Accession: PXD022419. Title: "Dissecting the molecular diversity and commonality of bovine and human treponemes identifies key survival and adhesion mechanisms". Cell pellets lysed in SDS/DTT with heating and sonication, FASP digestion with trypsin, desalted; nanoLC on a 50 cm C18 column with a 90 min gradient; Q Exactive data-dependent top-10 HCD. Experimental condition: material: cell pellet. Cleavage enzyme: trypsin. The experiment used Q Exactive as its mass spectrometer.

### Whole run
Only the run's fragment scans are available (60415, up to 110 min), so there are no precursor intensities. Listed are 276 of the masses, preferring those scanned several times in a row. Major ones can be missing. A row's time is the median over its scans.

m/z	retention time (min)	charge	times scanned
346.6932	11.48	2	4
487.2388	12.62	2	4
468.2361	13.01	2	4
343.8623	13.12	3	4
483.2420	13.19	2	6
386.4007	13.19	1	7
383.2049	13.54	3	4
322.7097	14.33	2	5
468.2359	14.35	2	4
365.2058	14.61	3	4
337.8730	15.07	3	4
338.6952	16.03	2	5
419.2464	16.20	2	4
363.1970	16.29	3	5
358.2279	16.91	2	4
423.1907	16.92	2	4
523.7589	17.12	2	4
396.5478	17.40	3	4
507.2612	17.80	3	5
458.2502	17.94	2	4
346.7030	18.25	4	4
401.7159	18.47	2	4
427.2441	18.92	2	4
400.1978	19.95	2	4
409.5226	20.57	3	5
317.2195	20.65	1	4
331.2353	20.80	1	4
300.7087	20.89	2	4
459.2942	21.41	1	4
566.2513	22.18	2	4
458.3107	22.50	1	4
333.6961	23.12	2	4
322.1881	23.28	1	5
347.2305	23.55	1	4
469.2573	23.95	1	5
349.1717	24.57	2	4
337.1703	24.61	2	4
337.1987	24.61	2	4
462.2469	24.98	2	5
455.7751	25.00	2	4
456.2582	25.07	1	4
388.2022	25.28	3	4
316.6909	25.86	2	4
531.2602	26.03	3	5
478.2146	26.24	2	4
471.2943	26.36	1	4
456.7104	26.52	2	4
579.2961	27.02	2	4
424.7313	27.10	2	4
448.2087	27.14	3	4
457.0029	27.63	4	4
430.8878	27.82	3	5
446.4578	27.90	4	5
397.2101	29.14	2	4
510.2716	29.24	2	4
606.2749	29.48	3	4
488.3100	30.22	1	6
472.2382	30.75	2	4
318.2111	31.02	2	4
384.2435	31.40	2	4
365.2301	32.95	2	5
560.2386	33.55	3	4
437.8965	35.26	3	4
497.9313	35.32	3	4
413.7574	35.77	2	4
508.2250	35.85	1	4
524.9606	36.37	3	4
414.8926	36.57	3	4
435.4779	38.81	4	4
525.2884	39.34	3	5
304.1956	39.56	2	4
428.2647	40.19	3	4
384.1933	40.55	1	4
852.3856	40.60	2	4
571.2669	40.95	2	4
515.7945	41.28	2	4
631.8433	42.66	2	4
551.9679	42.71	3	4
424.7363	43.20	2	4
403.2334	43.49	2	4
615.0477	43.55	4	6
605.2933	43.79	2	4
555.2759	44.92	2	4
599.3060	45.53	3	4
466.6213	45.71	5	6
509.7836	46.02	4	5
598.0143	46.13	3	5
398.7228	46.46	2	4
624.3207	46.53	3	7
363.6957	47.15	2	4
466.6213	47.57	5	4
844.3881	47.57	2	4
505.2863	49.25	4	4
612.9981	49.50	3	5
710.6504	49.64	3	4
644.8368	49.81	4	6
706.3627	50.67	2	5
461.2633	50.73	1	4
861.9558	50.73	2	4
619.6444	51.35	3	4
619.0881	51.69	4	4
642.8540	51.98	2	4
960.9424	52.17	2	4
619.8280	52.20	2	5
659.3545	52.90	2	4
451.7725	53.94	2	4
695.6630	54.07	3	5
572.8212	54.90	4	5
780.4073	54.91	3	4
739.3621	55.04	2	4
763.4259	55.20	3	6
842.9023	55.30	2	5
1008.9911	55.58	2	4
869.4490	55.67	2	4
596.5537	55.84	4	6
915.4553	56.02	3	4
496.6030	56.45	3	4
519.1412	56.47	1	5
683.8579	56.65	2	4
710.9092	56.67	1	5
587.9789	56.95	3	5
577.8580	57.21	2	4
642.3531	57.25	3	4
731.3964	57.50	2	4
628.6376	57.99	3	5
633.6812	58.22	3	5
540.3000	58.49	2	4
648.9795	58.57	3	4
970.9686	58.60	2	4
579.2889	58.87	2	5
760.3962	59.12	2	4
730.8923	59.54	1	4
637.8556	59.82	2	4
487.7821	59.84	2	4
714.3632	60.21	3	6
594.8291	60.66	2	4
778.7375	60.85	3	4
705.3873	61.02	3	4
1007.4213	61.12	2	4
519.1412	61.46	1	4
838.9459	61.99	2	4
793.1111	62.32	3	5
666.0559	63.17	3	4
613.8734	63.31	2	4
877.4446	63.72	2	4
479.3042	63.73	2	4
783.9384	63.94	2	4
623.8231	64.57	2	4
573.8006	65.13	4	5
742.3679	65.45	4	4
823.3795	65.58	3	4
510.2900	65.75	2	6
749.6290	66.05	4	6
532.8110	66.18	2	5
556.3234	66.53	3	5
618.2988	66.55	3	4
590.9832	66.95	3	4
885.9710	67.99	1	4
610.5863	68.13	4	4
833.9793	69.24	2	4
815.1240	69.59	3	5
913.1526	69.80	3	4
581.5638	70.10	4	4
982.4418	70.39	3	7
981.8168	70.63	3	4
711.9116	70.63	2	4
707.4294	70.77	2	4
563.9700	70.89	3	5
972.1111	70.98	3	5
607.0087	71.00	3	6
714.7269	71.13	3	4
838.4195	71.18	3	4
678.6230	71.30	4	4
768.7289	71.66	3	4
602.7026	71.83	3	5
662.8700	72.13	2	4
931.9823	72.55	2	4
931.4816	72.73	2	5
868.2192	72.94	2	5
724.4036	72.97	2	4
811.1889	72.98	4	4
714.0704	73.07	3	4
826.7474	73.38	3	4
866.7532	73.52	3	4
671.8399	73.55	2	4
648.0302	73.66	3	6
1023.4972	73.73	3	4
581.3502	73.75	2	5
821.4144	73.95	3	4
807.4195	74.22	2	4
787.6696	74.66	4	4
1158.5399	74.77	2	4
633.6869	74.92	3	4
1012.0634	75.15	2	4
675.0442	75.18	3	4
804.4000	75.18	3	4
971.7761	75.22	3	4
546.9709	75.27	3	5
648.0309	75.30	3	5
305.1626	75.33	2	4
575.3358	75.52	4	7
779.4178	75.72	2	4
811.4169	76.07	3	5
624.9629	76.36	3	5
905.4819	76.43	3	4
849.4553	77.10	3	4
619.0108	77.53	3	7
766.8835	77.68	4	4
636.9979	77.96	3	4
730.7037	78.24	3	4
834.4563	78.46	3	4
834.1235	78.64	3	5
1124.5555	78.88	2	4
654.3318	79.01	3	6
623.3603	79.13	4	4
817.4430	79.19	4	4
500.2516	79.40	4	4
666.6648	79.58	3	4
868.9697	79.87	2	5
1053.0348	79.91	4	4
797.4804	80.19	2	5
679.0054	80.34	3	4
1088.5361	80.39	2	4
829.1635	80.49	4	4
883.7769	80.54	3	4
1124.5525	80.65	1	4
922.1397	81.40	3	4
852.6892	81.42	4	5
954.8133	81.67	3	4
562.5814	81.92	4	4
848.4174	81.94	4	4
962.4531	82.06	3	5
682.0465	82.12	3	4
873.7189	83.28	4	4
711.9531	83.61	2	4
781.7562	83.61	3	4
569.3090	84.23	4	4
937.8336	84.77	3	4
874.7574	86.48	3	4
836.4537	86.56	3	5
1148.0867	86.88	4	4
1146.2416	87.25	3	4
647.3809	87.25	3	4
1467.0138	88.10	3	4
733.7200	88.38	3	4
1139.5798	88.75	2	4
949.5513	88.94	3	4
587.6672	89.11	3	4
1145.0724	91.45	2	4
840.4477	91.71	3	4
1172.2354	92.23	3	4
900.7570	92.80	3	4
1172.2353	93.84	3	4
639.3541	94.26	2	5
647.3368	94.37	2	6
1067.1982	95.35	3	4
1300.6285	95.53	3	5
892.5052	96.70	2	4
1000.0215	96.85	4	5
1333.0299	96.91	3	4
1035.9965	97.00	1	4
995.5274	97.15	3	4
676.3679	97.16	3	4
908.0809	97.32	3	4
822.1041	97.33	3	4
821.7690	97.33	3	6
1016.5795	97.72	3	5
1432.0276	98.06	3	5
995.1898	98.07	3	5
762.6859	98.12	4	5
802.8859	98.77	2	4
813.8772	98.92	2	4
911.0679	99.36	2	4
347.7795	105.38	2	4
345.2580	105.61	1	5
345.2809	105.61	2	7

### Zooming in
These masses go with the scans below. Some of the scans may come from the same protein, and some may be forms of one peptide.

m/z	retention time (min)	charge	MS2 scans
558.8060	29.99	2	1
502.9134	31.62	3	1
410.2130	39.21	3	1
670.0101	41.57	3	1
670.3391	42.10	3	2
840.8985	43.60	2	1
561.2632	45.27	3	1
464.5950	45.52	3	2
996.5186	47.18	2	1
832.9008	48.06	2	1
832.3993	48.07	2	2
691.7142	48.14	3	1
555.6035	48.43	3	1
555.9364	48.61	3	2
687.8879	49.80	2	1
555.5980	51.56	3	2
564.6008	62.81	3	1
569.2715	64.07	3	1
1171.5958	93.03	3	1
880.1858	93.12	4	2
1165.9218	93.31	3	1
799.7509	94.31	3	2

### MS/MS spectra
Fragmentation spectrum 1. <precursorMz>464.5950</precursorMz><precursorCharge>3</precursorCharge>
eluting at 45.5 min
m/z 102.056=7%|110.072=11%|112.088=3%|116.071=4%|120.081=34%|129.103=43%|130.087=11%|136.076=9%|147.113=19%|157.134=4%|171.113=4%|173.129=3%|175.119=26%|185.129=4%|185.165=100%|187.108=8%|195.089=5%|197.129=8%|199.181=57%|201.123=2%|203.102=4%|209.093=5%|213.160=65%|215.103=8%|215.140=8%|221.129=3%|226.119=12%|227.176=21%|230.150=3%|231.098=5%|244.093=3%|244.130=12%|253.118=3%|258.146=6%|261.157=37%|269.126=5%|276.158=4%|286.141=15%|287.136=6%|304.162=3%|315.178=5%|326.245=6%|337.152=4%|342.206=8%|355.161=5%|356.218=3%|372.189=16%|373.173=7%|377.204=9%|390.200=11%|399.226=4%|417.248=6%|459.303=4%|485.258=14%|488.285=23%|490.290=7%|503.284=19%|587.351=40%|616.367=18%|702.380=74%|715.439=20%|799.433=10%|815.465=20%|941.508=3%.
Candidates, best first:
  TKDTITEILTEK: good, 90%
Identified fragments: 147.113 [y1], 276.158 [y2], 377.204 [y3], 490.290 [y4], 230.150 [b2], 129.103 [y1-18], 130.087 [y1-17], 258.146 [y2-18], 215.103 [b4-17(2+)], 102.056 [immonium E]
Another precursor seems to contribute: LLDVALER, charge 2, m/z 464.78; its peaks: 175.119 [y1], 227.176 [b2], 304.162 [y2], 342.206 [b3], 417.248 [y3], 488.285 [y4], 587.351 [y5], 702.380 [y6], 815.465 [y7]

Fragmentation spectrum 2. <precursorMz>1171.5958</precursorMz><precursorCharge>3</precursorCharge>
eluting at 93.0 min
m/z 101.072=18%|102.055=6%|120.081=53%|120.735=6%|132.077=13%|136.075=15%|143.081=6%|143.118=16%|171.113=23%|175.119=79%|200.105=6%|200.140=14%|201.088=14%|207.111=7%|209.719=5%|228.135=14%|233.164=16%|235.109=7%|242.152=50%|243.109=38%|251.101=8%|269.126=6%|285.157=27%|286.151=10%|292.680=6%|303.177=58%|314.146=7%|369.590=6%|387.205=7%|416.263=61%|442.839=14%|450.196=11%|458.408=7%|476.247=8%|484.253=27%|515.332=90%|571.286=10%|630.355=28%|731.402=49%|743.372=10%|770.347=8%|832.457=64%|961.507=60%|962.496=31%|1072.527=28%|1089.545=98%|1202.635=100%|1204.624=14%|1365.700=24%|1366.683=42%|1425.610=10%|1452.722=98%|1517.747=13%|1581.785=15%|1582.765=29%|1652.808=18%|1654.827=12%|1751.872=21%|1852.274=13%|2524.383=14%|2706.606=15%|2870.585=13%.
Candidates, best first:
  GLNQASKNIQN(+0.98)GVSFIQTTEGYLAETTDILQR picked at isotope +2: tentative, 45%
  GLNQASKN(+0.98)IQNGVSFIQTTEGYLAETTDILQR picked at isotope +2: speculative, 5%
  another sequence or form: tentative, 50%
Identified fragments under the best match: 175.119 [y1], 303.177 [y2], 416.263 [y3], 171.113 [b2], 285.157 [b3], 484.253 [b5], 571.286 [b6], 286.151 [y2-17], 143.118 [a2], 314.146 [internal NQA], 101.072 [immonium Q], 102.055 [immonium E], 120.081 [immonium F], 136.075 [immonium Y]

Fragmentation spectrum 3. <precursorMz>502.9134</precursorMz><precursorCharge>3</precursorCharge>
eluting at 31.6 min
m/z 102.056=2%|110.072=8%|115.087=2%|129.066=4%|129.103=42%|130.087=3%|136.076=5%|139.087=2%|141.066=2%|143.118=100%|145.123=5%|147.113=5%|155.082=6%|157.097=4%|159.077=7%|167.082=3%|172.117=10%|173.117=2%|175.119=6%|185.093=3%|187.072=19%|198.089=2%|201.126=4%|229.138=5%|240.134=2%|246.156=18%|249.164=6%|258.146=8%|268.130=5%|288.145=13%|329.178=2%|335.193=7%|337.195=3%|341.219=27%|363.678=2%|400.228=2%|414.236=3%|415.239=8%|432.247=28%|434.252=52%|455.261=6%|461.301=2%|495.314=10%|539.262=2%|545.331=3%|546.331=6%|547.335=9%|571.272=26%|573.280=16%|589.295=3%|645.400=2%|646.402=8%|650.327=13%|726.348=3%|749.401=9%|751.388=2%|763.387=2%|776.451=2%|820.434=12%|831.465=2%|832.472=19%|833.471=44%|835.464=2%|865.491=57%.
Candidates, best first:
  AGDDASGLAVSEKMR: good, 90%
Identified fragments: 175.119 [y1], 434.252 [y3], 650.327 [y5], 749.401 [y6], 820.434 [y7], 129.066 [b2], 102.056 [immonium E]

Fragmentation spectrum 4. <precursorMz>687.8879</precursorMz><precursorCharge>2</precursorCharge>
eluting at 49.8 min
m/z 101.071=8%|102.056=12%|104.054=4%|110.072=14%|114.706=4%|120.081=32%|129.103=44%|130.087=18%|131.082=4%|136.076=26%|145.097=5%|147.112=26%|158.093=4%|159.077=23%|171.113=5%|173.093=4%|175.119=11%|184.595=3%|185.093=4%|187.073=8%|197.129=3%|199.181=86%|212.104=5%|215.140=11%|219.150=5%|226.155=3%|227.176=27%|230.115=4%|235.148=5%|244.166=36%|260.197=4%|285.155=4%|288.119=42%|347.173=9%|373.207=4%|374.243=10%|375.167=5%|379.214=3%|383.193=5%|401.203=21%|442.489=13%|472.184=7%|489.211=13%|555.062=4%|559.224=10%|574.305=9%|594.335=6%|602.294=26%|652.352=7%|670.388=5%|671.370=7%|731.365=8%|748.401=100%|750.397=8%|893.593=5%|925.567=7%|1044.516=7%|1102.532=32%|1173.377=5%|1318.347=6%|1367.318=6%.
Candidates, best first:
  IITGEIPGGYNLK: firm, 99%
Identified fragments: 147.112 [y1], 260.197 [y2], 374.243 [y3], 594.335 [y5], 748.401 [y7], 227.176 [b2], 129.103 [y1-18], 130.087 [y1-17], 731.365 [y7-17], 199.181 [a2], 212.104 [internal PGG], 288.119 [internal TGE], 375.167 [internal PGGY], 401.203 [internal ITGE], 489.211 [internal PGGYN], 602.294 [internal PGGYNL], 102.056 [immonium E], 136.076 [immonium Y]

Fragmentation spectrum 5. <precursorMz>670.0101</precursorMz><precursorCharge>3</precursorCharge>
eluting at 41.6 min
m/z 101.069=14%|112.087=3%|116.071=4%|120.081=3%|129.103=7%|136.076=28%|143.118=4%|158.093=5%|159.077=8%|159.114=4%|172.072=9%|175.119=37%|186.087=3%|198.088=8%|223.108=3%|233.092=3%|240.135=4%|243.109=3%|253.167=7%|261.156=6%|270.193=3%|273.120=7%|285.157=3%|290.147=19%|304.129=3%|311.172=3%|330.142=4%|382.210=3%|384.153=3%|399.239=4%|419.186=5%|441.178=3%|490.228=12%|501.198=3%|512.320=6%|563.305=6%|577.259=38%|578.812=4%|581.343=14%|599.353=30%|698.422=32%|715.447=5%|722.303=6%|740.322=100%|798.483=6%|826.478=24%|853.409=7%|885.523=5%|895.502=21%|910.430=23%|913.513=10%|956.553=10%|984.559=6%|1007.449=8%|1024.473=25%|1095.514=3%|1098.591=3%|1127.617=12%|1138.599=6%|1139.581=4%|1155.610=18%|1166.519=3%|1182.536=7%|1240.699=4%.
Candidates, best first:
  IRELSVQSANGIYSAEDR: firm, 99%
Identified fragments: 175.119 [y1], 290.147 [y2], 419.186 [y3], 490.228 [y4], 577.259 [y5], 740.322 [y6], 853.409 [y7], 910.430 [y8], 1024.473 [y9], 1095.514 [y10], 1182.536 [y11], 270.193 [b2], 399.239 [b3], 512.320 [b4], 599.353 [b5], 698.422 [b6], 826.478 [b7], 913.513 [b8], 984.559 [b9], 1098.591 [b10], 1155.610 [b11], 158.093 [y1-17], 273.120 [y2-17], 722.303 [y6-18], 1007.449 [y9-17], 253.167 [b2-17], 382.210 [b3-17], 581.343 [b5-18], 895.502 [b8-18], 1138.599 [b11-17], 798.483 [a7], 885.523 [a8], 956.553 [a9], 1127.617 [a11], 159.077 [internal SA], 172.072 [internal NG], 186.087 [internal AN], 243.109 [internal ANG], 285.157 [internal NGI], 330.142 [internal SANG], 112.087 [immonium R-17], 136.076 [immonium Y]

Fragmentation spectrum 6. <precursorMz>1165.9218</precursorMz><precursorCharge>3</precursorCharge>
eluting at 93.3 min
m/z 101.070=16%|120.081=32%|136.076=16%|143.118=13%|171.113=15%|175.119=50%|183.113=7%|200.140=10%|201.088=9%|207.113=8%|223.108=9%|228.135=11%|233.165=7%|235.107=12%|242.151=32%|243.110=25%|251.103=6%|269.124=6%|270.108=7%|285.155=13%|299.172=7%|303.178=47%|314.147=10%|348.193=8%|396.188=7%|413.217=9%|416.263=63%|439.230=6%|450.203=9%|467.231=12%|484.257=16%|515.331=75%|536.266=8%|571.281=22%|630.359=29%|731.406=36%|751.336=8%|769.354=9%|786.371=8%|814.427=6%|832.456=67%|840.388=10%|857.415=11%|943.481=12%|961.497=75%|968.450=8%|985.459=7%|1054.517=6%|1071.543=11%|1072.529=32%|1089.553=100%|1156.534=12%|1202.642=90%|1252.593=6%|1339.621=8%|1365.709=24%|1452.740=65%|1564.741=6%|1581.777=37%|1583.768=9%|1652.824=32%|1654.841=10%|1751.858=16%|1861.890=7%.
Candidates, best first:
  GLNQASTNAQNGISFIQVAESYLQETTDVIQR: firm, 99%
Identified fragments: 175.119 [y1], 303.178 [y2], 416.263 [y3], 515.331 [y4], 630.359 [y5], 731.406 [y6], 832.456 [y7], 961.497 [y8], 1089.553 [y9], 1202.642 [y10], 1365.709 [y11], 1452.740 [y12], 1581.777 [y13], 1652.824 [y14], 171.113 [b2], 285.155 [b3], 413.217 [b4], 484.257 [b5], 571.281 [b6], 786.371 [b8], 857.415 [b9], 985.459 [b10], 1156.534 [b12], 943.481 [y8-18], 1071.543 [y9-18], 1072.529 [y9-17], 1564.741 [y13-17], 396.188 [b4-17], 467.231 [b5-17], 769.354 [b8-17], 840.388 [b9-17], 968.450 [b10-17], 1252.593 [b13-17], 1339.621 [b14-17], 143.118 [a2], 200.140 [internal LN-28], 201.088 [internal AE], 207.113 [internal SF-28], 223.108 [internal SY-28], 228.135 [internal LN], 235.107 [internal SF], 242.151 [internal IQ], 243.110 [internal NQ], 251.103 [internal SY], 299.172 [internal QVA], 314.147 [internal NQA], 348.193 [internal ISF], 101.070 [immonium Q], 120.081 [immonium F], 136.076 [immonium Y]

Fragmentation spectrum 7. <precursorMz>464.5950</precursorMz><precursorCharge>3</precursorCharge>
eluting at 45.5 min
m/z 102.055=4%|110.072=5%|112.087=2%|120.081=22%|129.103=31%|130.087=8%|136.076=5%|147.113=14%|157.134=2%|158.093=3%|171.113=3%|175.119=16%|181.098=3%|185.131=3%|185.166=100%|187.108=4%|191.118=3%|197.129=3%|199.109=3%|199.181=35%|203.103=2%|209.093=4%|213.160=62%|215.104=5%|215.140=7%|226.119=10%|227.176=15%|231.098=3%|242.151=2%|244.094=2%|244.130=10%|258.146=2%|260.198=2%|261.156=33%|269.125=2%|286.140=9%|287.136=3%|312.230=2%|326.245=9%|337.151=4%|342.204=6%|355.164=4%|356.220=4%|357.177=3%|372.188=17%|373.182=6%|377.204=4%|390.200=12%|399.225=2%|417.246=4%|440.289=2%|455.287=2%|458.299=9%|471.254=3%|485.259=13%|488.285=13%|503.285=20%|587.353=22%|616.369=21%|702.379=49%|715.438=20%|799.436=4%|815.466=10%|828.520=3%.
Candidates, best first:
  TKDTITEILTEK: tentative, 55%
  LEKIQEFIENK picked at isotope +1: speculative, 20%
  another sequence or form: speculative, 25%
Identified fragments under the best match: 147.113 [y1], 377.204 [y3], 129.103 [y1-18], 130.087 [y1-17], 258.146 [y2-18], 815.466 [y7-18], 215.104 [b4-17(2+)], 102.055 [immonium E]
Another precursor seems to contribute: LLDVALER, charge 2, m/z 464.78; its peaks: 175.119 [y1], 227.176 [b2], 342.204 [b3], 417.246 [y3], 488.285 [y4], 587.353 [y5], 702.379 [y6]

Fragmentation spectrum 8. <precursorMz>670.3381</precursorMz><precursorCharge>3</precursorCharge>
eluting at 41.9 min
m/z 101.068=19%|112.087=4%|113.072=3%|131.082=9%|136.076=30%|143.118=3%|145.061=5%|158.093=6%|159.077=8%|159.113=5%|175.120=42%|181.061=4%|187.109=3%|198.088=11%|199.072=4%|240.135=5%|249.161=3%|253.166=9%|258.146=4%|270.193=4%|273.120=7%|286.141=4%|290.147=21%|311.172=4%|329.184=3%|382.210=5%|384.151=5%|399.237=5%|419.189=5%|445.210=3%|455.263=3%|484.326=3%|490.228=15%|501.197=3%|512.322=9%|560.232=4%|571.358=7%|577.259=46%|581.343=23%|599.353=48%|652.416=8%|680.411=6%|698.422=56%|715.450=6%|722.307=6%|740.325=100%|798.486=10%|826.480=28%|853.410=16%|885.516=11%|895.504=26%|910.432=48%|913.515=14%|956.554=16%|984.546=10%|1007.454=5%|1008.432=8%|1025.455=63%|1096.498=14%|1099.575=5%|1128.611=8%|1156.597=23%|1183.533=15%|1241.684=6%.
Relative to scan 5, this peptide measures about 0.98 Da heavier. Recurring here: that scan's y1, y2, y3, y4, y5, y6, y7 and y8. Shifted by that mass: that scan's b10 to 1099.575, b11 to 1156.597, y9 to 1025.455, y10 to 1096.498, y11 to 1183.533.
Candidates, best first:
  IRELSVQSAN(+0.98)GIYSAEDR: firm, 99%
Identified fragments: 175.120 [y1], 290.147 [y2], 419.189 [y3], 490.228 [y4], 577.259 [y5], 740.325 [y6], 853.410 [y7], 910.432 [y8], 1025.455 [y9], 1096.498 [y10], 1183.533 [y11], 270.193 [b2], 399.237 [b3], 512.322 [b4], 599.353 [b5], 698.422 [b6], 826.480 [b7], 913.515 [b8], 984.546 [b9], 1099.575 [b10], 1156.597 [b11], 158.093 [y1-17], 273.120 [y2-17], 560.232 [y5-17], 722.307 [y6-18], 1007.454 [y9-18], 1008.432 [y9-17], 253.166 [b2-17], 382.210 [b3-17], 581.343 [b5-18], 680.411 [b6-18], 895.504 [b8-18], 484.326 [a4], 571.358 [a5], 798.486 [a7], 885.516 [a8], 956.554 [a9], 1128.611 [a11], 131.082 [internal SA-28], 159.077 [internal SA], 159.113 [internal SV-28], 187.109 [internal SV], 286.141 [internal N(+0.98)GI], 112.087 [immonium R-17], 136.076 [immonium Y]

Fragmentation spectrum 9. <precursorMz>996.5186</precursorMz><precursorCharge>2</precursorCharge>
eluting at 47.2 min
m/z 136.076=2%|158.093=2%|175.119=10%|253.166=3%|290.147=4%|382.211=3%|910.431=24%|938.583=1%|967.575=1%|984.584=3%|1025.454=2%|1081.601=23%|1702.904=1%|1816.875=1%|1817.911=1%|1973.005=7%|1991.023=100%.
Candidates, best first:
  IRELAVQASNGIYSAEDR: tentative, 60%
  another sequence or form: tentative, 40%
Identified fragments: 175.119 [y1], 290.147 [y2], 910.431 [y8], 1817.911 [b17], 158.093 [y1-17], 253.166 [b2-17], 382.211 [b3-17], 136.076 [immonium Y]

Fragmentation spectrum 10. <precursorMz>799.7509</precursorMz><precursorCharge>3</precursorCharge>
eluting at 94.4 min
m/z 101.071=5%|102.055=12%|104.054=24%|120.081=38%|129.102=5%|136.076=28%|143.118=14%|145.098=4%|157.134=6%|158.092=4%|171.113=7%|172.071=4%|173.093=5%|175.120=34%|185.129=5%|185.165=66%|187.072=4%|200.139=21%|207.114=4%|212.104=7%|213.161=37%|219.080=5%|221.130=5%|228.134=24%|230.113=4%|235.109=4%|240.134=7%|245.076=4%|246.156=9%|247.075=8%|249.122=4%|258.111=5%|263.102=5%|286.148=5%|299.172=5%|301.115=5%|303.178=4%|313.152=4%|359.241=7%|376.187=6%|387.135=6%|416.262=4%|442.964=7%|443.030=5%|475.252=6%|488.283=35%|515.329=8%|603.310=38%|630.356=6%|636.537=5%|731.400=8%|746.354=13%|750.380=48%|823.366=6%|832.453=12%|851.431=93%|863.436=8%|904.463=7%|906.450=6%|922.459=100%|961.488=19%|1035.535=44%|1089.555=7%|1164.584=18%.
Against scan 6, the neutral mass is about 1098.51 Da lighter. Shared peaks include scan 6's y2, y3, y4, y5, y6, y7, y8 and y9.
Candidates, best first:
  GISFIQVAESYLQETTDVIQR: firm, 99%
Identified fragments: 175.120 [y1], 303.178 [y2], 416.262 [y3], 515.329 [y4], 630.356 [y5], 731.400 [y6], 832.453 [y7], 961.488 [y8], 1089.555 [y9], 171.113 [b2], 158.092 [y1-17], 286.148 [y2-17], 240.134 [b3-18], 143.118 [a2], 299.172 [internal QVA], 488.283 [internal FIQV], 101.071 [immonium Q], 102.055 [immonium E], 120.081 [immonium F], 136.076 [immonium Y]

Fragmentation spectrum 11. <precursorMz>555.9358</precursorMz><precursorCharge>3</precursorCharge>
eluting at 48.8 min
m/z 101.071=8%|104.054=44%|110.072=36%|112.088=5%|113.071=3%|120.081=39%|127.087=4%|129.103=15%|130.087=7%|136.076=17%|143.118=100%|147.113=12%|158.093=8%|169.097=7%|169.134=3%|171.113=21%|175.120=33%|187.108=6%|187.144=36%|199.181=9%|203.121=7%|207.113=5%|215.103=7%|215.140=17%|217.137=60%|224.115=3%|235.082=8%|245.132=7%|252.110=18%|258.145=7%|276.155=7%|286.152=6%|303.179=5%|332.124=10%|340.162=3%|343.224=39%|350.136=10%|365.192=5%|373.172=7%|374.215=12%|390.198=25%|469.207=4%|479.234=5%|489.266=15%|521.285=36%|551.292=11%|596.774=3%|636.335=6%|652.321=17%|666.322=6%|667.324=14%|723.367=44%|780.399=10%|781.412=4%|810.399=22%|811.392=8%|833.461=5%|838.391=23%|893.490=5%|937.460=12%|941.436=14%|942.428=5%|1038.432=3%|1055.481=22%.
Candidates, best first:
  M(+15.99)VINHNMSSLYANR: fair, 75%
  another sequence or form: speculative, 25%
Identified fragments: 175.120 [y1], 636.335 [y5], 723.367 [y6], 810.399 [y7], 941.436 [y8], 1055.481 [y9], 596.774 [y10(2+)], 158.093 [y1-17], 104.054 [immonium M], 110.072 [immonium H], 136.076 [immonium Y]

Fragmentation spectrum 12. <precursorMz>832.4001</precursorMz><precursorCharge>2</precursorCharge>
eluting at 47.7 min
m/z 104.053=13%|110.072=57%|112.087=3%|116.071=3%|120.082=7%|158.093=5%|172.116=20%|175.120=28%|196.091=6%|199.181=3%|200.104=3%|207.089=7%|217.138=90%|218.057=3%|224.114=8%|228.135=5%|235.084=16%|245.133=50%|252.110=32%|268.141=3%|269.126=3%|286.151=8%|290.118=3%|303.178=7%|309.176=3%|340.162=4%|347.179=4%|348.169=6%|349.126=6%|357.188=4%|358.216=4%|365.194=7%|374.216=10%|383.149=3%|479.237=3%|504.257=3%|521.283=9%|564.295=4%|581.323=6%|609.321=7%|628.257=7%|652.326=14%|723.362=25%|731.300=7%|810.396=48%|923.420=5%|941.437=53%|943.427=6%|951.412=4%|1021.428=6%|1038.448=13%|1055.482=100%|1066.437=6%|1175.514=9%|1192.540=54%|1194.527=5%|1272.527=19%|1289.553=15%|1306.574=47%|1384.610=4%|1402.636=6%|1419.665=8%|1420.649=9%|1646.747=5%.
Candidates, best first:
  MIINHNMSAMFAQR: firm, 99%
Identified fragments: 175.120 [y1], 303.178 [y2], 374.216 [y3], 521.283 [y4], 652.326 [y5], 810.396 [y7], 1055.482 [y9], 1192.540 [y10], 1306.574 [y11], 1419.665 [y12], 245.133 [b2], 358.216 [b3], 609.321 [b5], 723.362 [b6], 941.437 [b8], 158.093 [y1-17], 286.151 [y2-17], 357.188 [y3-17], 504.257 [y4-17], 1038.448 [y9-17], 1175.514 [y10-17], 1289.553 [y11-17], 1402.636 [y12-17], 923.420 [b8-18], 217.138 [a2], 581.323 [a5], 200.104 [internal AQ], 224.114 [internal NH-28], 228.135 [internal IN], 252.110 [internal NH], 290.118 [internal MSA], 365.194 [internal INH], 383.149 [internal HNM], 479.237 [internal INHN], 104.053 [immonium M], 110.072 [immonium H], 112.087 [immonium R-17], 120.082 [immonium F]

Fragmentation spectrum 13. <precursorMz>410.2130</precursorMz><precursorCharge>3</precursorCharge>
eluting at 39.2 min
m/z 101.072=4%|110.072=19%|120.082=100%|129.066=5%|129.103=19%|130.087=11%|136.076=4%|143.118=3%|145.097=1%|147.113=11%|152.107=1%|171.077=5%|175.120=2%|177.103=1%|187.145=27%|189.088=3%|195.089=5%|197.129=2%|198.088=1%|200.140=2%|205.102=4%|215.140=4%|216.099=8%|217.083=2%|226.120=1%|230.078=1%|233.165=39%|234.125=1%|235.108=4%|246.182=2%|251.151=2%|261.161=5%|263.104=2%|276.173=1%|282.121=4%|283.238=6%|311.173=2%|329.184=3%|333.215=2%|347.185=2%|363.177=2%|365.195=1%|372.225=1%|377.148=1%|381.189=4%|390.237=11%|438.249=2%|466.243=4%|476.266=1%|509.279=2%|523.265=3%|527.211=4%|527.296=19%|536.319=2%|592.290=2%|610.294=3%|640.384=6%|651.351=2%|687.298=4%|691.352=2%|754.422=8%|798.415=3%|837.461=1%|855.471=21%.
Candidates, best first:
  TLTDFDNFKK: firm, 98%
Identified fragments: 147.113 [y1], 536.319 [y4], 651.351 [y5], 798.415 [y6], 215.140 [b2], 129.103 [y1-18], 130.087 [y1-17], 197.129 [b2-18], 187.145 [a2], 377.148 [internal FDN], 120.082 [immonium F]
Another precursor seems to contribute: LFITNIHGSVK, charge 3, m/z 410.24; its peaks: 246.182 [y2], 261.161 [b2], 333.215 [y3], 390.237 [y4], 527.296 [y5], 754.422 [y7], 855.471 [y8]

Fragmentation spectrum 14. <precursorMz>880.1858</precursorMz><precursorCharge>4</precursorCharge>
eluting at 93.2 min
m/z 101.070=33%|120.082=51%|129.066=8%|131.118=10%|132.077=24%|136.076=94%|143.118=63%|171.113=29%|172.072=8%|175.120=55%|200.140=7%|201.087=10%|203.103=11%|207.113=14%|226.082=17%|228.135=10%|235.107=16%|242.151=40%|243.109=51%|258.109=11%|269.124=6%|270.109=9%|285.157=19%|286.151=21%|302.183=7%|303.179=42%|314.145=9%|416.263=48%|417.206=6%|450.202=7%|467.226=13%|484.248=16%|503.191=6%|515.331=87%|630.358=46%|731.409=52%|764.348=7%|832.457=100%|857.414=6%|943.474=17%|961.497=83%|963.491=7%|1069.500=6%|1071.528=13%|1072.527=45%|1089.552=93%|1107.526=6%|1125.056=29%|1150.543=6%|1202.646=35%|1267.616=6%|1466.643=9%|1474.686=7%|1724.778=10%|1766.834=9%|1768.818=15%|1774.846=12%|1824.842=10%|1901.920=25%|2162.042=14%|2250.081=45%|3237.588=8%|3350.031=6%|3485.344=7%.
Relative to scan 6, the neutral mass is about 21.97 Da heavier. Recurring here: scan 6's y3, y4, y5, y6, y7, y8, y9 and y10.
Candidates, best first:
  GLNQASTNAQNGISFIQVAESYLQETTDVIQR plus a sodium ion in place of a proton (+21.982 Da), site not determined: good, 90%
Identified fragments: 175.120 [y1], 303.179 [y2], 416.263 [y3], 515.331 [y4], 630.358 [y5], 731.409 [y6], 832.457 [y7], 961.497 [y8], 1089.552 [y9], 1202.646 [y10], 1901.920 [y16], 1125.056 [y19(2+)], 171.113 [b2], 285.157 [b3], 484.248 [b5], 857.414 [b9], 286.151 [y2-17], 943.474 [y8-18], 1072.527 [y9-17], 467.226 [b5-17], 143.118 [a2], 172.072 [internal NG], 200.140 [internal LN-28], 203.103 [internal TT], 207.113 [internal SF-28], 228.135 [internal LN], 235.107 [internal SF], 242.151 [internal IQ], 243.109 [internal NQ], 258.109 [internal QE], 314.145 [internal NQA], 101.070 [immonium Q], 120.082 [immonium F], 136.076 [immonium Y]

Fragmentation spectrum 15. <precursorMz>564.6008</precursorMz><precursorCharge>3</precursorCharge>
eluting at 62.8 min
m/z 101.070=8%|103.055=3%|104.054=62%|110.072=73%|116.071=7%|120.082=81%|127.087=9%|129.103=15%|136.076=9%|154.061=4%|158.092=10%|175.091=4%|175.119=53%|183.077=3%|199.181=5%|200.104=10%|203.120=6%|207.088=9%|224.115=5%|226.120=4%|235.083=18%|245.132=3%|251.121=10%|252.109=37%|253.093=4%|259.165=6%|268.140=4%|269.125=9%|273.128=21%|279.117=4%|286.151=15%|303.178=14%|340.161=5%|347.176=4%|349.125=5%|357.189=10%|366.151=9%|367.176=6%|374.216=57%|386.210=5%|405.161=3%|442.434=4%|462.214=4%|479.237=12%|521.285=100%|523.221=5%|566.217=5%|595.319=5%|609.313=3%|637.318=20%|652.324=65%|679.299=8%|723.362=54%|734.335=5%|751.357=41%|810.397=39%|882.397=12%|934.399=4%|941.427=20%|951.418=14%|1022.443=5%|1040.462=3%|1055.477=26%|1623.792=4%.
Candidates, best first:
  (+42.01)-MVINHNMSAMFAQR: firm, 99%
Identified fragments: 175.119 [y1], 303.178 [y2], 374.216 [y3], 521.285 [y4], 652.324 [y5], 723.362 [y6], 810.397 [y7], 941.427 [y8], 1055.477 [y9], 273.128 [b2], 386.210 [b3], 637.318 [b5], 751.357 [b6], 882.397 [b7], 1040.462 [b9], 158.092 [y1-17], 286.151 [y2-17], 357.189 [y3-17], 462.214 [y8-18(2+)], 734.335 [b6-17], 367.176 [b6-18(2+)], 951.418 [b8-18], 245.132 [a2], 200.104 [internal AQ], 224.115 [internal NH-28], 251.121 [internal MF-28], 252.109 [internal NH], 279.117 [internal MF], 366.151 [internal NHN], 479.237 [internal INHN], 101.070 [immonium Q], 104.054 [immonium M], 110.072 [immonium H], 120.082 [immonium F]

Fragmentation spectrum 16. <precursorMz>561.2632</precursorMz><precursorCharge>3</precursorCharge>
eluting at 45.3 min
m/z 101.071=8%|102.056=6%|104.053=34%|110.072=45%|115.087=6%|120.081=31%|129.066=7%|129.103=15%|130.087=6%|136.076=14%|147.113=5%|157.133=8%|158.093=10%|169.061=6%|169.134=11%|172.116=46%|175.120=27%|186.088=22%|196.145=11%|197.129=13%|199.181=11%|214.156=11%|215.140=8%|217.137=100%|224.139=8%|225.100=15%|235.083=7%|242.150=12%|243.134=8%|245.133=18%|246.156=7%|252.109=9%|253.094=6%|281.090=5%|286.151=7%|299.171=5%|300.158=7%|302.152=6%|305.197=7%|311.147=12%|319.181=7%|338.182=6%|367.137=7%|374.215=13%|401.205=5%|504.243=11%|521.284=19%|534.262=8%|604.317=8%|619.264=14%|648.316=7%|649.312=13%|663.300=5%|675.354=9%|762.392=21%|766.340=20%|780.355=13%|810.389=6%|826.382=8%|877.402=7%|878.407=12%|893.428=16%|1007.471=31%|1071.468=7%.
Candidates, best first:
  M(+15.99)VINHNMSAM(+15.99)FAQR: speculative, 35%
  M(+15.99)VINHNM(+15.99)SAMFAQR: speculative, 30%
  MVINHNM(+15.99)SAM(+15.99)FAQR: speculative, 20%
Identified fragments under the best match: 175.120 [y1], 374.215 [y3], 521.284 [y4], 826.382 [y7], 1071.468 [y9], 158.093 [y1-17], 286.151 [y2-17], 604.317 [y5-64], 675.354 [y6-64], 762.392 [y7-64], 893.428 [y8-64], 1007.471 [y9-64], 101.071 [immonium Q], 104.053 [immonium M], 110.072 [immonium H], 120.081 [immonium F]

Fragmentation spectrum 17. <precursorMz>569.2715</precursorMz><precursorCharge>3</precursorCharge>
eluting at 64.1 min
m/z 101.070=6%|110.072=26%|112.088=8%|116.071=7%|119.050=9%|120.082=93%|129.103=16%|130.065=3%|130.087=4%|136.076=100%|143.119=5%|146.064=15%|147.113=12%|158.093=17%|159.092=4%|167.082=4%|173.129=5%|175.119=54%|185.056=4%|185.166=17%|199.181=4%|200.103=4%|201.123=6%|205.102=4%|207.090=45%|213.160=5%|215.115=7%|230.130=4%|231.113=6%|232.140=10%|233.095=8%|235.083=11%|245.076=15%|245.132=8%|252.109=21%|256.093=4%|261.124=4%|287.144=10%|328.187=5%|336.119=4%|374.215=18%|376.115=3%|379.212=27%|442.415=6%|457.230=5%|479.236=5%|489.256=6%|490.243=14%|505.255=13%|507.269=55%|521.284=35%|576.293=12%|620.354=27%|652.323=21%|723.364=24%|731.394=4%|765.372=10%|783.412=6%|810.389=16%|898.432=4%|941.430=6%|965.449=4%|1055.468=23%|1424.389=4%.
Against scan 12, the neutral mass is about 42.01 Da heavier. The peaks in common include that scan's y1, y3, y4, y5, y7 and y9. Shifted by that mass: that scan's b2 to 287.144, b6 to 765.372.
Candidates, best first:
  (+42.01)-MIINHNMSAMFAQR: firm, 99%
Identified fragments: 175.119 [y1], 374.215 [y3], 521.284 [y4], 652.323 [y5], 723.364 [y6], 810.389 [y7], 941.430 [y8], 1055.468 [y9], 287.144 [b2], 765.372 [b6], 158.093 [y1-17], 965.449 [b8-18], 146.064 [a1], 479.236 [internal INHN], 101.070 [immonium Q], 110.072 [immonium H], 112.088 [immonium R-17], 120.082 [immonium F]
Another precursor seems to contribute: VLDEMGYDYIQFGR, charge 3, m/z 569.27; its peaks: 213.160 [b2], 232.140 [y2], 328.187 [b3], 379.212 [y3], 457.230 [b4], 507.269 [y4], 620.354 [y5], 783.412 [y6]

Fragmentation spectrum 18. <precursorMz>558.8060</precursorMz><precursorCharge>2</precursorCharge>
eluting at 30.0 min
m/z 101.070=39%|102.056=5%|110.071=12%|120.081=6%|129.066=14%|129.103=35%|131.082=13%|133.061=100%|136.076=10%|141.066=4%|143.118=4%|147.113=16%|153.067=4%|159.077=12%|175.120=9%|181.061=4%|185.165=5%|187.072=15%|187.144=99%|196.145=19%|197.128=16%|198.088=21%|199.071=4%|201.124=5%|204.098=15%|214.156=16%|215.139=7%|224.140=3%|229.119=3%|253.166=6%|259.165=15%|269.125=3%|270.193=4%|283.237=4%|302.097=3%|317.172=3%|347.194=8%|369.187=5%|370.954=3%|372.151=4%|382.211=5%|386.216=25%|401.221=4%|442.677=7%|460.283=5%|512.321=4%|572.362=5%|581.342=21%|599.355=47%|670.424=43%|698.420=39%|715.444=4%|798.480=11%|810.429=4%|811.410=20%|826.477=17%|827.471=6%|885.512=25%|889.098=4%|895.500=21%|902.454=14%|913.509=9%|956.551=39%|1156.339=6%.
Compared with scan 5, the neutral mass is about 891.41 Da lighter. The peaks in common include scan 5's b2, b4, b5, b6, b7 and b8. Moved by the same mass: scan 5's y9 to 133.061 (y1 here), y10 to 204.098 (y2 here).
Candidates, best first:
  IRELSVQSAN: firm, 99%
Identified fragments: 133.061 [y1], 204.098 [y2], 270.193 [b2], 512.321 [b4], 599.355 [b5], 698.420 [b6], 826.477 [b7], 913.509 [b8], 187.072 [y2-17], 253.166 [b2-17], 382.211 [b3-17], 581.342 [b5-18], 895.500 [b8-18], 670.424 [a6], 798.480 [a7], 885.512 [a8], 101.070 [immonium Q], 102.056 [immonium E]

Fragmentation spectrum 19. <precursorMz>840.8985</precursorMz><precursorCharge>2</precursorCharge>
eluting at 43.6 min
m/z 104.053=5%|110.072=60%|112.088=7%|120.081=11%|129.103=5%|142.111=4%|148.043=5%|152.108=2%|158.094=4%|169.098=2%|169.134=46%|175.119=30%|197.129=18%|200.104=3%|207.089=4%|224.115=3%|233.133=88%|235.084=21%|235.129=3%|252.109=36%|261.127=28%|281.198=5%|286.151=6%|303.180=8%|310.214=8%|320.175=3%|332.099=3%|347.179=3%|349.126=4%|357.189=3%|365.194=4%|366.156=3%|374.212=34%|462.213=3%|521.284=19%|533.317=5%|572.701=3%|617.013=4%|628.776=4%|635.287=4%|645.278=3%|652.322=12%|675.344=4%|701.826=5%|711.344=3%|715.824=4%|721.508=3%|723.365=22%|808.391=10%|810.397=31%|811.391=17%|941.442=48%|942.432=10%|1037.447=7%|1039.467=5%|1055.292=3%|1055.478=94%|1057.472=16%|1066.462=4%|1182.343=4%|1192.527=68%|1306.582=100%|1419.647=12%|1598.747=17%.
Candidates, best first:
  M(+15.99)IINHNMSAMFAQR picked at isotope +1: good, 90%
Identified fragments: 175.119 [y1], 303.180 [y2], 521.284 [y4], 652.322 [y5], 723.365 [y6], 810.397 [y7], 941.442 [y8], 1055.478 [y9], 1192.527 [y10], 1419.647 [y12], 261.127 [b2], 374.212 [b3], 1306.582 [b11], 158.094 [y1-17], 286.151 [y2-17], 357.189 [y3-17], 635.287 [y5-17], 462.213 [y8-18(2+)], 1037.447 [y9-18], 701.826 [y12-17(2+)], 197.129 [b2-64], 310.214 [b3-64], 645.278 [b11-17(2+)], 233.133 [a2], 200.104 [internal AQ], 224.115 [internal NH-28], 252.109 [internal NH], 365.194 [internal INH], 366.156 [internal NHN], 104.053 [immonium M], 110.072 [immonium H], 112.088 [immonium R-17], 120.081 [immonium F]

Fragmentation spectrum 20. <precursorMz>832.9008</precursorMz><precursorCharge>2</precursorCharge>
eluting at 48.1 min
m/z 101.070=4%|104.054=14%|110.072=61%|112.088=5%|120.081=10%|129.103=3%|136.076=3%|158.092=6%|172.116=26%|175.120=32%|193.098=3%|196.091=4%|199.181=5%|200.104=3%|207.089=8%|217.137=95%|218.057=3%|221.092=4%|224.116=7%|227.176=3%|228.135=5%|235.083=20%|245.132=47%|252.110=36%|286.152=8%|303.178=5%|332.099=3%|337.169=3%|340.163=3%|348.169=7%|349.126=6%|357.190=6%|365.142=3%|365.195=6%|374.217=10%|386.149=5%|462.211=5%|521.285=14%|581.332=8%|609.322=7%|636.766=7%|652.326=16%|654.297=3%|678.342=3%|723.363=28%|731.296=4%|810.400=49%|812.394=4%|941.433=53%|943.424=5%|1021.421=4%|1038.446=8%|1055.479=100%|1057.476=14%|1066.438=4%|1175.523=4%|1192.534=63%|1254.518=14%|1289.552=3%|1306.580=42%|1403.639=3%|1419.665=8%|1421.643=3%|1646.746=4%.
Candidates, best first:
  MIINHNMSAMFAQR picked at isotope +1: good, 90%
Identified fragments: 175.120 [y1], 303.178 [y2], 374.217 [y3], 521.285 [y4], 652.326 [y5], 810.400 [y7], 1055.479 [y9], 1192.534 [y10], 1306.580 [y11], 1419.665 [y12], 245.132 [b2], 609.322 [b5], 723.363 [b6], 941.433 [b8], 158.092 [y1-17], 286.152 [y2-17], 357.190 [y3-17], 1038.446 [y9-17], 1175.523 [y10-17], 1289.552 [y11-17], 462.211 [b8-18(2+)], 217.137 [a2], 199.181 [internal II-28], 200.104 [internal AQ], 224.116 [internal NH-28], 227.176 [internal II], 228.135 [internal IN], 252.110 [internal NH], 365.195 [internal INH], 101.070 [immonium Q], 104.054 [immonium M], 110.072 [immonium H], 112.088 [immonium R-17], 120.081 [immonium F]

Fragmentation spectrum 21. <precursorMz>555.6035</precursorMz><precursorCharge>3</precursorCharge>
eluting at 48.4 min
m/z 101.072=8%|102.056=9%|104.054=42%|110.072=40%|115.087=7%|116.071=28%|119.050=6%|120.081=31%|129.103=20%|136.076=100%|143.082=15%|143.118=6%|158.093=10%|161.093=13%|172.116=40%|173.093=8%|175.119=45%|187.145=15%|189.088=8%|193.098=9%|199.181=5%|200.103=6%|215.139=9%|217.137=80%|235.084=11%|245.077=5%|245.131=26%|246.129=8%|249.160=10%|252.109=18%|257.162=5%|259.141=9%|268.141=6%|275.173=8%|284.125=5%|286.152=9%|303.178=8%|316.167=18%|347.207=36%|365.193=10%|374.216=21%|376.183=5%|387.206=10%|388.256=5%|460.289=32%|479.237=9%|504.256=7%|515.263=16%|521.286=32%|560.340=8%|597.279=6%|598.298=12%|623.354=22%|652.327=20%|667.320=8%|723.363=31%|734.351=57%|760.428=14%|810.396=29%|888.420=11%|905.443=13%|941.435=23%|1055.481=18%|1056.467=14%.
Candidates, best first:
  MIINHNMSAMFAQR picked at isotope +1: good, 90%
Identified fragments: 175.119 [y1], 303.178 [y2], 374.216 [y3], 521.286 [y4], 652.327 [y5], 810.396 [y7], 1055.481 [y9], 245.131 [b2], 723.363 [b6], 941.435 [b8], 158.093 [y1-17], 286.152 [y2-17], 504.256 [y4-17], 217.137 [a2], 200.103 [internal AQ], 252.109 [internal NH], 365.193 [internal INH], 479.237 [internal INHN], 101.072 [immonium Q], 104.054 [immonium M], 110.072 [immonium H], 120.081 [immonium F]
Another precursor seems to contribute: YGLREDPGKGYDELYIATR, charge 4, m/z 554.78; its peaks: 347.207 [y3], 460.289 [y4], 623.354 [y5], 734.351 [b6], 888.420 [b8]

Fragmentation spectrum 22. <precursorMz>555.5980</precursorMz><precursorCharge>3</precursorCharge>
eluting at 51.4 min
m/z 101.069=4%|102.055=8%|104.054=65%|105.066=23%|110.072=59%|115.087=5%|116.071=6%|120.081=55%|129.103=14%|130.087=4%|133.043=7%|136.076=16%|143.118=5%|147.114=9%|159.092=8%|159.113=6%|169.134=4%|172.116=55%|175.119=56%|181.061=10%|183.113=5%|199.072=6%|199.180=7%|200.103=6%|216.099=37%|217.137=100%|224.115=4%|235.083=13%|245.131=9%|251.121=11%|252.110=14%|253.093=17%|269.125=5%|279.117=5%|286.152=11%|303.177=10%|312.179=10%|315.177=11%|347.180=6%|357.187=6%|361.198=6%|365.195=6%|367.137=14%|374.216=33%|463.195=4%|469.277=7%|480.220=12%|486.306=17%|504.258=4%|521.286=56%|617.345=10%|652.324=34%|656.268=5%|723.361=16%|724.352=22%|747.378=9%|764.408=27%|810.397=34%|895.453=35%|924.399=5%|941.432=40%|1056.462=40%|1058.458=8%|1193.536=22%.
Against scan 12, this peptide measures about 0.99 Da heavier. Recurring here: that scan's b2, y1, y2, y3, y4, y5 and y7. Shifted by that mass: that scan's b6 to 724.352, y9 to 1056.462, y10 to 1193.536.
Candidates, best first:
  MIINHN(+0.98)MSAMFAQR: firm, 98%
Identified fragments: 175.119 [y1], 303.177 [y2], 374.216 [y3], 521.286 [y4], 652.324 [y5], 723.361 [y6], 810.397 [y7], 941.432 [y8], 1056.462 [y9], 1193.536 [y10], 245.131 [b2], 724.352 [b6], 286.152 [y2-17], 357.187 [y3-17], 504.258 [y4-17], 924.399 [b8-18], 463.195 [b8-17(2+)], 217.137 [a2], 200.103 [internal AQ], 224.115 [internal NH-28], 251.121 [internal MF-28], 252.110 [internal NH], 253.093 [internal HN(+0.98)], 279.117 [internal MF], 365.195 [internal INH], 367.137 [internal NHN(+0.98)], 480.220 [internal INHN(+0.98)], 104.054 [immonium M], 110.072 [immonium H], 120.081 [immonium F]

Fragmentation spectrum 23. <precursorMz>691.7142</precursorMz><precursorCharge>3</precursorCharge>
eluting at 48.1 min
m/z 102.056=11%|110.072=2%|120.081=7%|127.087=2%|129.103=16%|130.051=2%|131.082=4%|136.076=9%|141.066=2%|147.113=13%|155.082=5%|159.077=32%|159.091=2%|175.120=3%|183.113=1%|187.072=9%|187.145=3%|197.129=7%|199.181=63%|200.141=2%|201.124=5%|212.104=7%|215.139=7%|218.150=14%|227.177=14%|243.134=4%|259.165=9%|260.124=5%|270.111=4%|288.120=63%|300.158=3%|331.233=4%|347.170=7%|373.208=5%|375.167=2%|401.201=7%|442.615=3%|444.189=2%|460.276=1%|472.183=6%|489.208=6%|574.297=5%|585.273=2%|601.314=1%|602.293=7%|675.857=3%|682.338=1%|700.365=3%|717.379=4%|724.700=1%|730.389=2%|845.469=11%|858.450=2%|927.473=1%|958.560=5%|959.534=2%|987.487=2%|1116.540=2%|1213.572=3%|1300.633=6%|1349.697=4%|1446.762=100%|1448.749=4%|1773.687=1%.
Against scan 4, this peptide measures about 698.36 Da heavier. Recurring here: scan 4's b2 and y1. Moved by the same mass: that scan's y2 to 958.560 (y8 here), y7 to 1446.762 (y13 here).
Candidates, best first:
  IITGEIPGGYNLKQEELAK: firm, 99%
Identified fragments: 147.113 [y1], 218.150 [y2], 331.233 [y3], 460.276 [y4], 717.379 [y6], 845.469 [y7], 958.560 [y8], 1349.697 [y12], 1446.762 [y13], 227.177 [b2], 129.103 [y1-18], 200.141 [y2-18], 201.124 [y2-17], 700.365 [y6-17], 199.181 [a2], 127.087 [internal PG-28], 131.082 [internal TG-28], 141.066 [internal TG-18], 155.082 [internal PG], 159.077 [internal TG], 187.072 [internal GE], 187.145 [internal IT-28], 197.129 [internal IT-18], 212.104 [internal PGG], 215.139 [internal IT], 243.134 [internal EI], 270.111 [internal TGE-18], 288.120 [internal TGE], 300.158 [internal GEI], 375.167 [internal PGGY], 401.201 [internal ITGE], 489.208 [internal PGGYN], 602.293 [internal PGGYNL], 102.056 [immonium E], 136.076 [immonium Y]

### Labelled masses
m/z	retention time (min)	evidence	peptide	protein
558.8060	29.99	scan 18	IRELSVQSAN	Flagellar filament 33 kDa core protein (P21989)
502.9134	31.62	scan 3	AGDDASGLAVSEKMR	Flagellar filament 33 kDa core protein (P21989)
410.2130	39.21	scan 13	TLTDFDNFKK	GntR family transcriptional regulator (A0AAF1DBE7)
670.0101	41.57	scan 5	IRELSVQSANGIYSAEDR	Flagellar filament 33 kDa core protein (P21989)
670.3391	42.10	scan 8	IRELSVQSAN(+0.98)GIYSAEDR	Flagellar filament 33 kDa core protein (P21989)
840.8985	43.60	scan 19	M(+15.99)IINHNMSAMFAQR picked at isotope +1	Flagellar filament 33 kDa core protein (P21989)
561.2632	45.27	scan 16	M(+15.99)VINHNMSAM(+15.99)FAQR (site uncertain)	a variant or close relative of Flagellar filament 33 kDa core protein (P21989)
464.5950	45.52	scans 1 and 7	TKDTITEILTEK	GntR family transcriptional regulator (A0AAF1DBE7)
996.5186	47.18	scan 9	IRELAVQASNGIYSAEDR (uncertain)	a variant or close relative of Flagellar filament 33 kDa core protein (P21989), if the peptide is right
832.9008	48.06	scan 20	MIINHNMSAMFAQR picked at isotope +1	Flagellar filament 33 kDa core protein (P21989)
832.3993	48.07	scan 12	MIINHNMSAMFAQR	Flagellar filament 33 kDa core protein (P21989)
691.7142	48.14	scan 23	IITGEIPGGYNLKQEELAK	GntR family transcriptional regulator (A0AAF1DBE7)
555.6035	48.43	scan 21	MIINHNMSAMFAQR picked at isotope +1	Flagellar filament 33 kDa core protein (P21989)
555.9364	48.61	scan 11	M(+15.99)VINHNMSSLYANR (uncertain)	a variant or close relative of Flagellar filament 33 kDa core protein (P21989), if the peptide is right
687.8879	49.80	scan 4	IITGEIPGGYNLK	GntR family transcriptional regulator (A0AAF1DBE7)
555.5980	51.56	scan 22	MIINHN(+0.98)MSAMFAQR	Flagellar filament 33 kDa core protein (P21989)
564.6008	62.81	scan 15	(+42.01)-MVINHNMSAMFAQR	a variant or close relative of Flagellar filament 33 kDa core protein (P21989)
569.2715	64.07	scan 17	(+42.01)-MIINHNMSAMFAQR	Flagellar filament 33 kDa core protein (P21989)
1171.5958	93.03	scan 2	GLNQASKNIQN(+0.98)GVSFIQTTEGYLAETTDILQR picked at isotope +2 (only a guess)	a variant or close relative of Flagellar filament 33 kDa core protein (P21989), if the peptide is right
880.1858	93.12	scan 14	GLNQASTNAQNGISFIQVAESYLQETTDVIQR plus a sodium ion in place of a proton (+21.982 Da), site not determined	Flagellar filament 33 kDa core protein (P21989)
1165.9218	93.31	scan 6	GLNQASTNAQNGISFIQVAESYLQETTDVIQR	Flagellar filament 33 kDa core protein (P21989)
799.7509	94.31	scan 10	GISFIQVAESYLQETTDVIQR	Flagellar filament 33 kDa core protein (P21989)

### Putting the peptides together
- Scans 1, 4, 13 and 23: 4 peptides of GntR family transcriptional regulator (FUT82_00940, A0AAF1DBE7, Treponema phagedenis). These scans cover residues 29-59 and 181-190 of its 211 residues. Scan 7 may belong here too.
- Scans 3, 5, 6, 8, 10, 12, 14, 15, 16, 17, 18, 19, 20, 21 and 22: 7 peptides of Flagellar filament 33 kDa core protein (P21989, Treponema phagedenis) or of its close relatives. Scans 2, 9 and 11 may belong here too.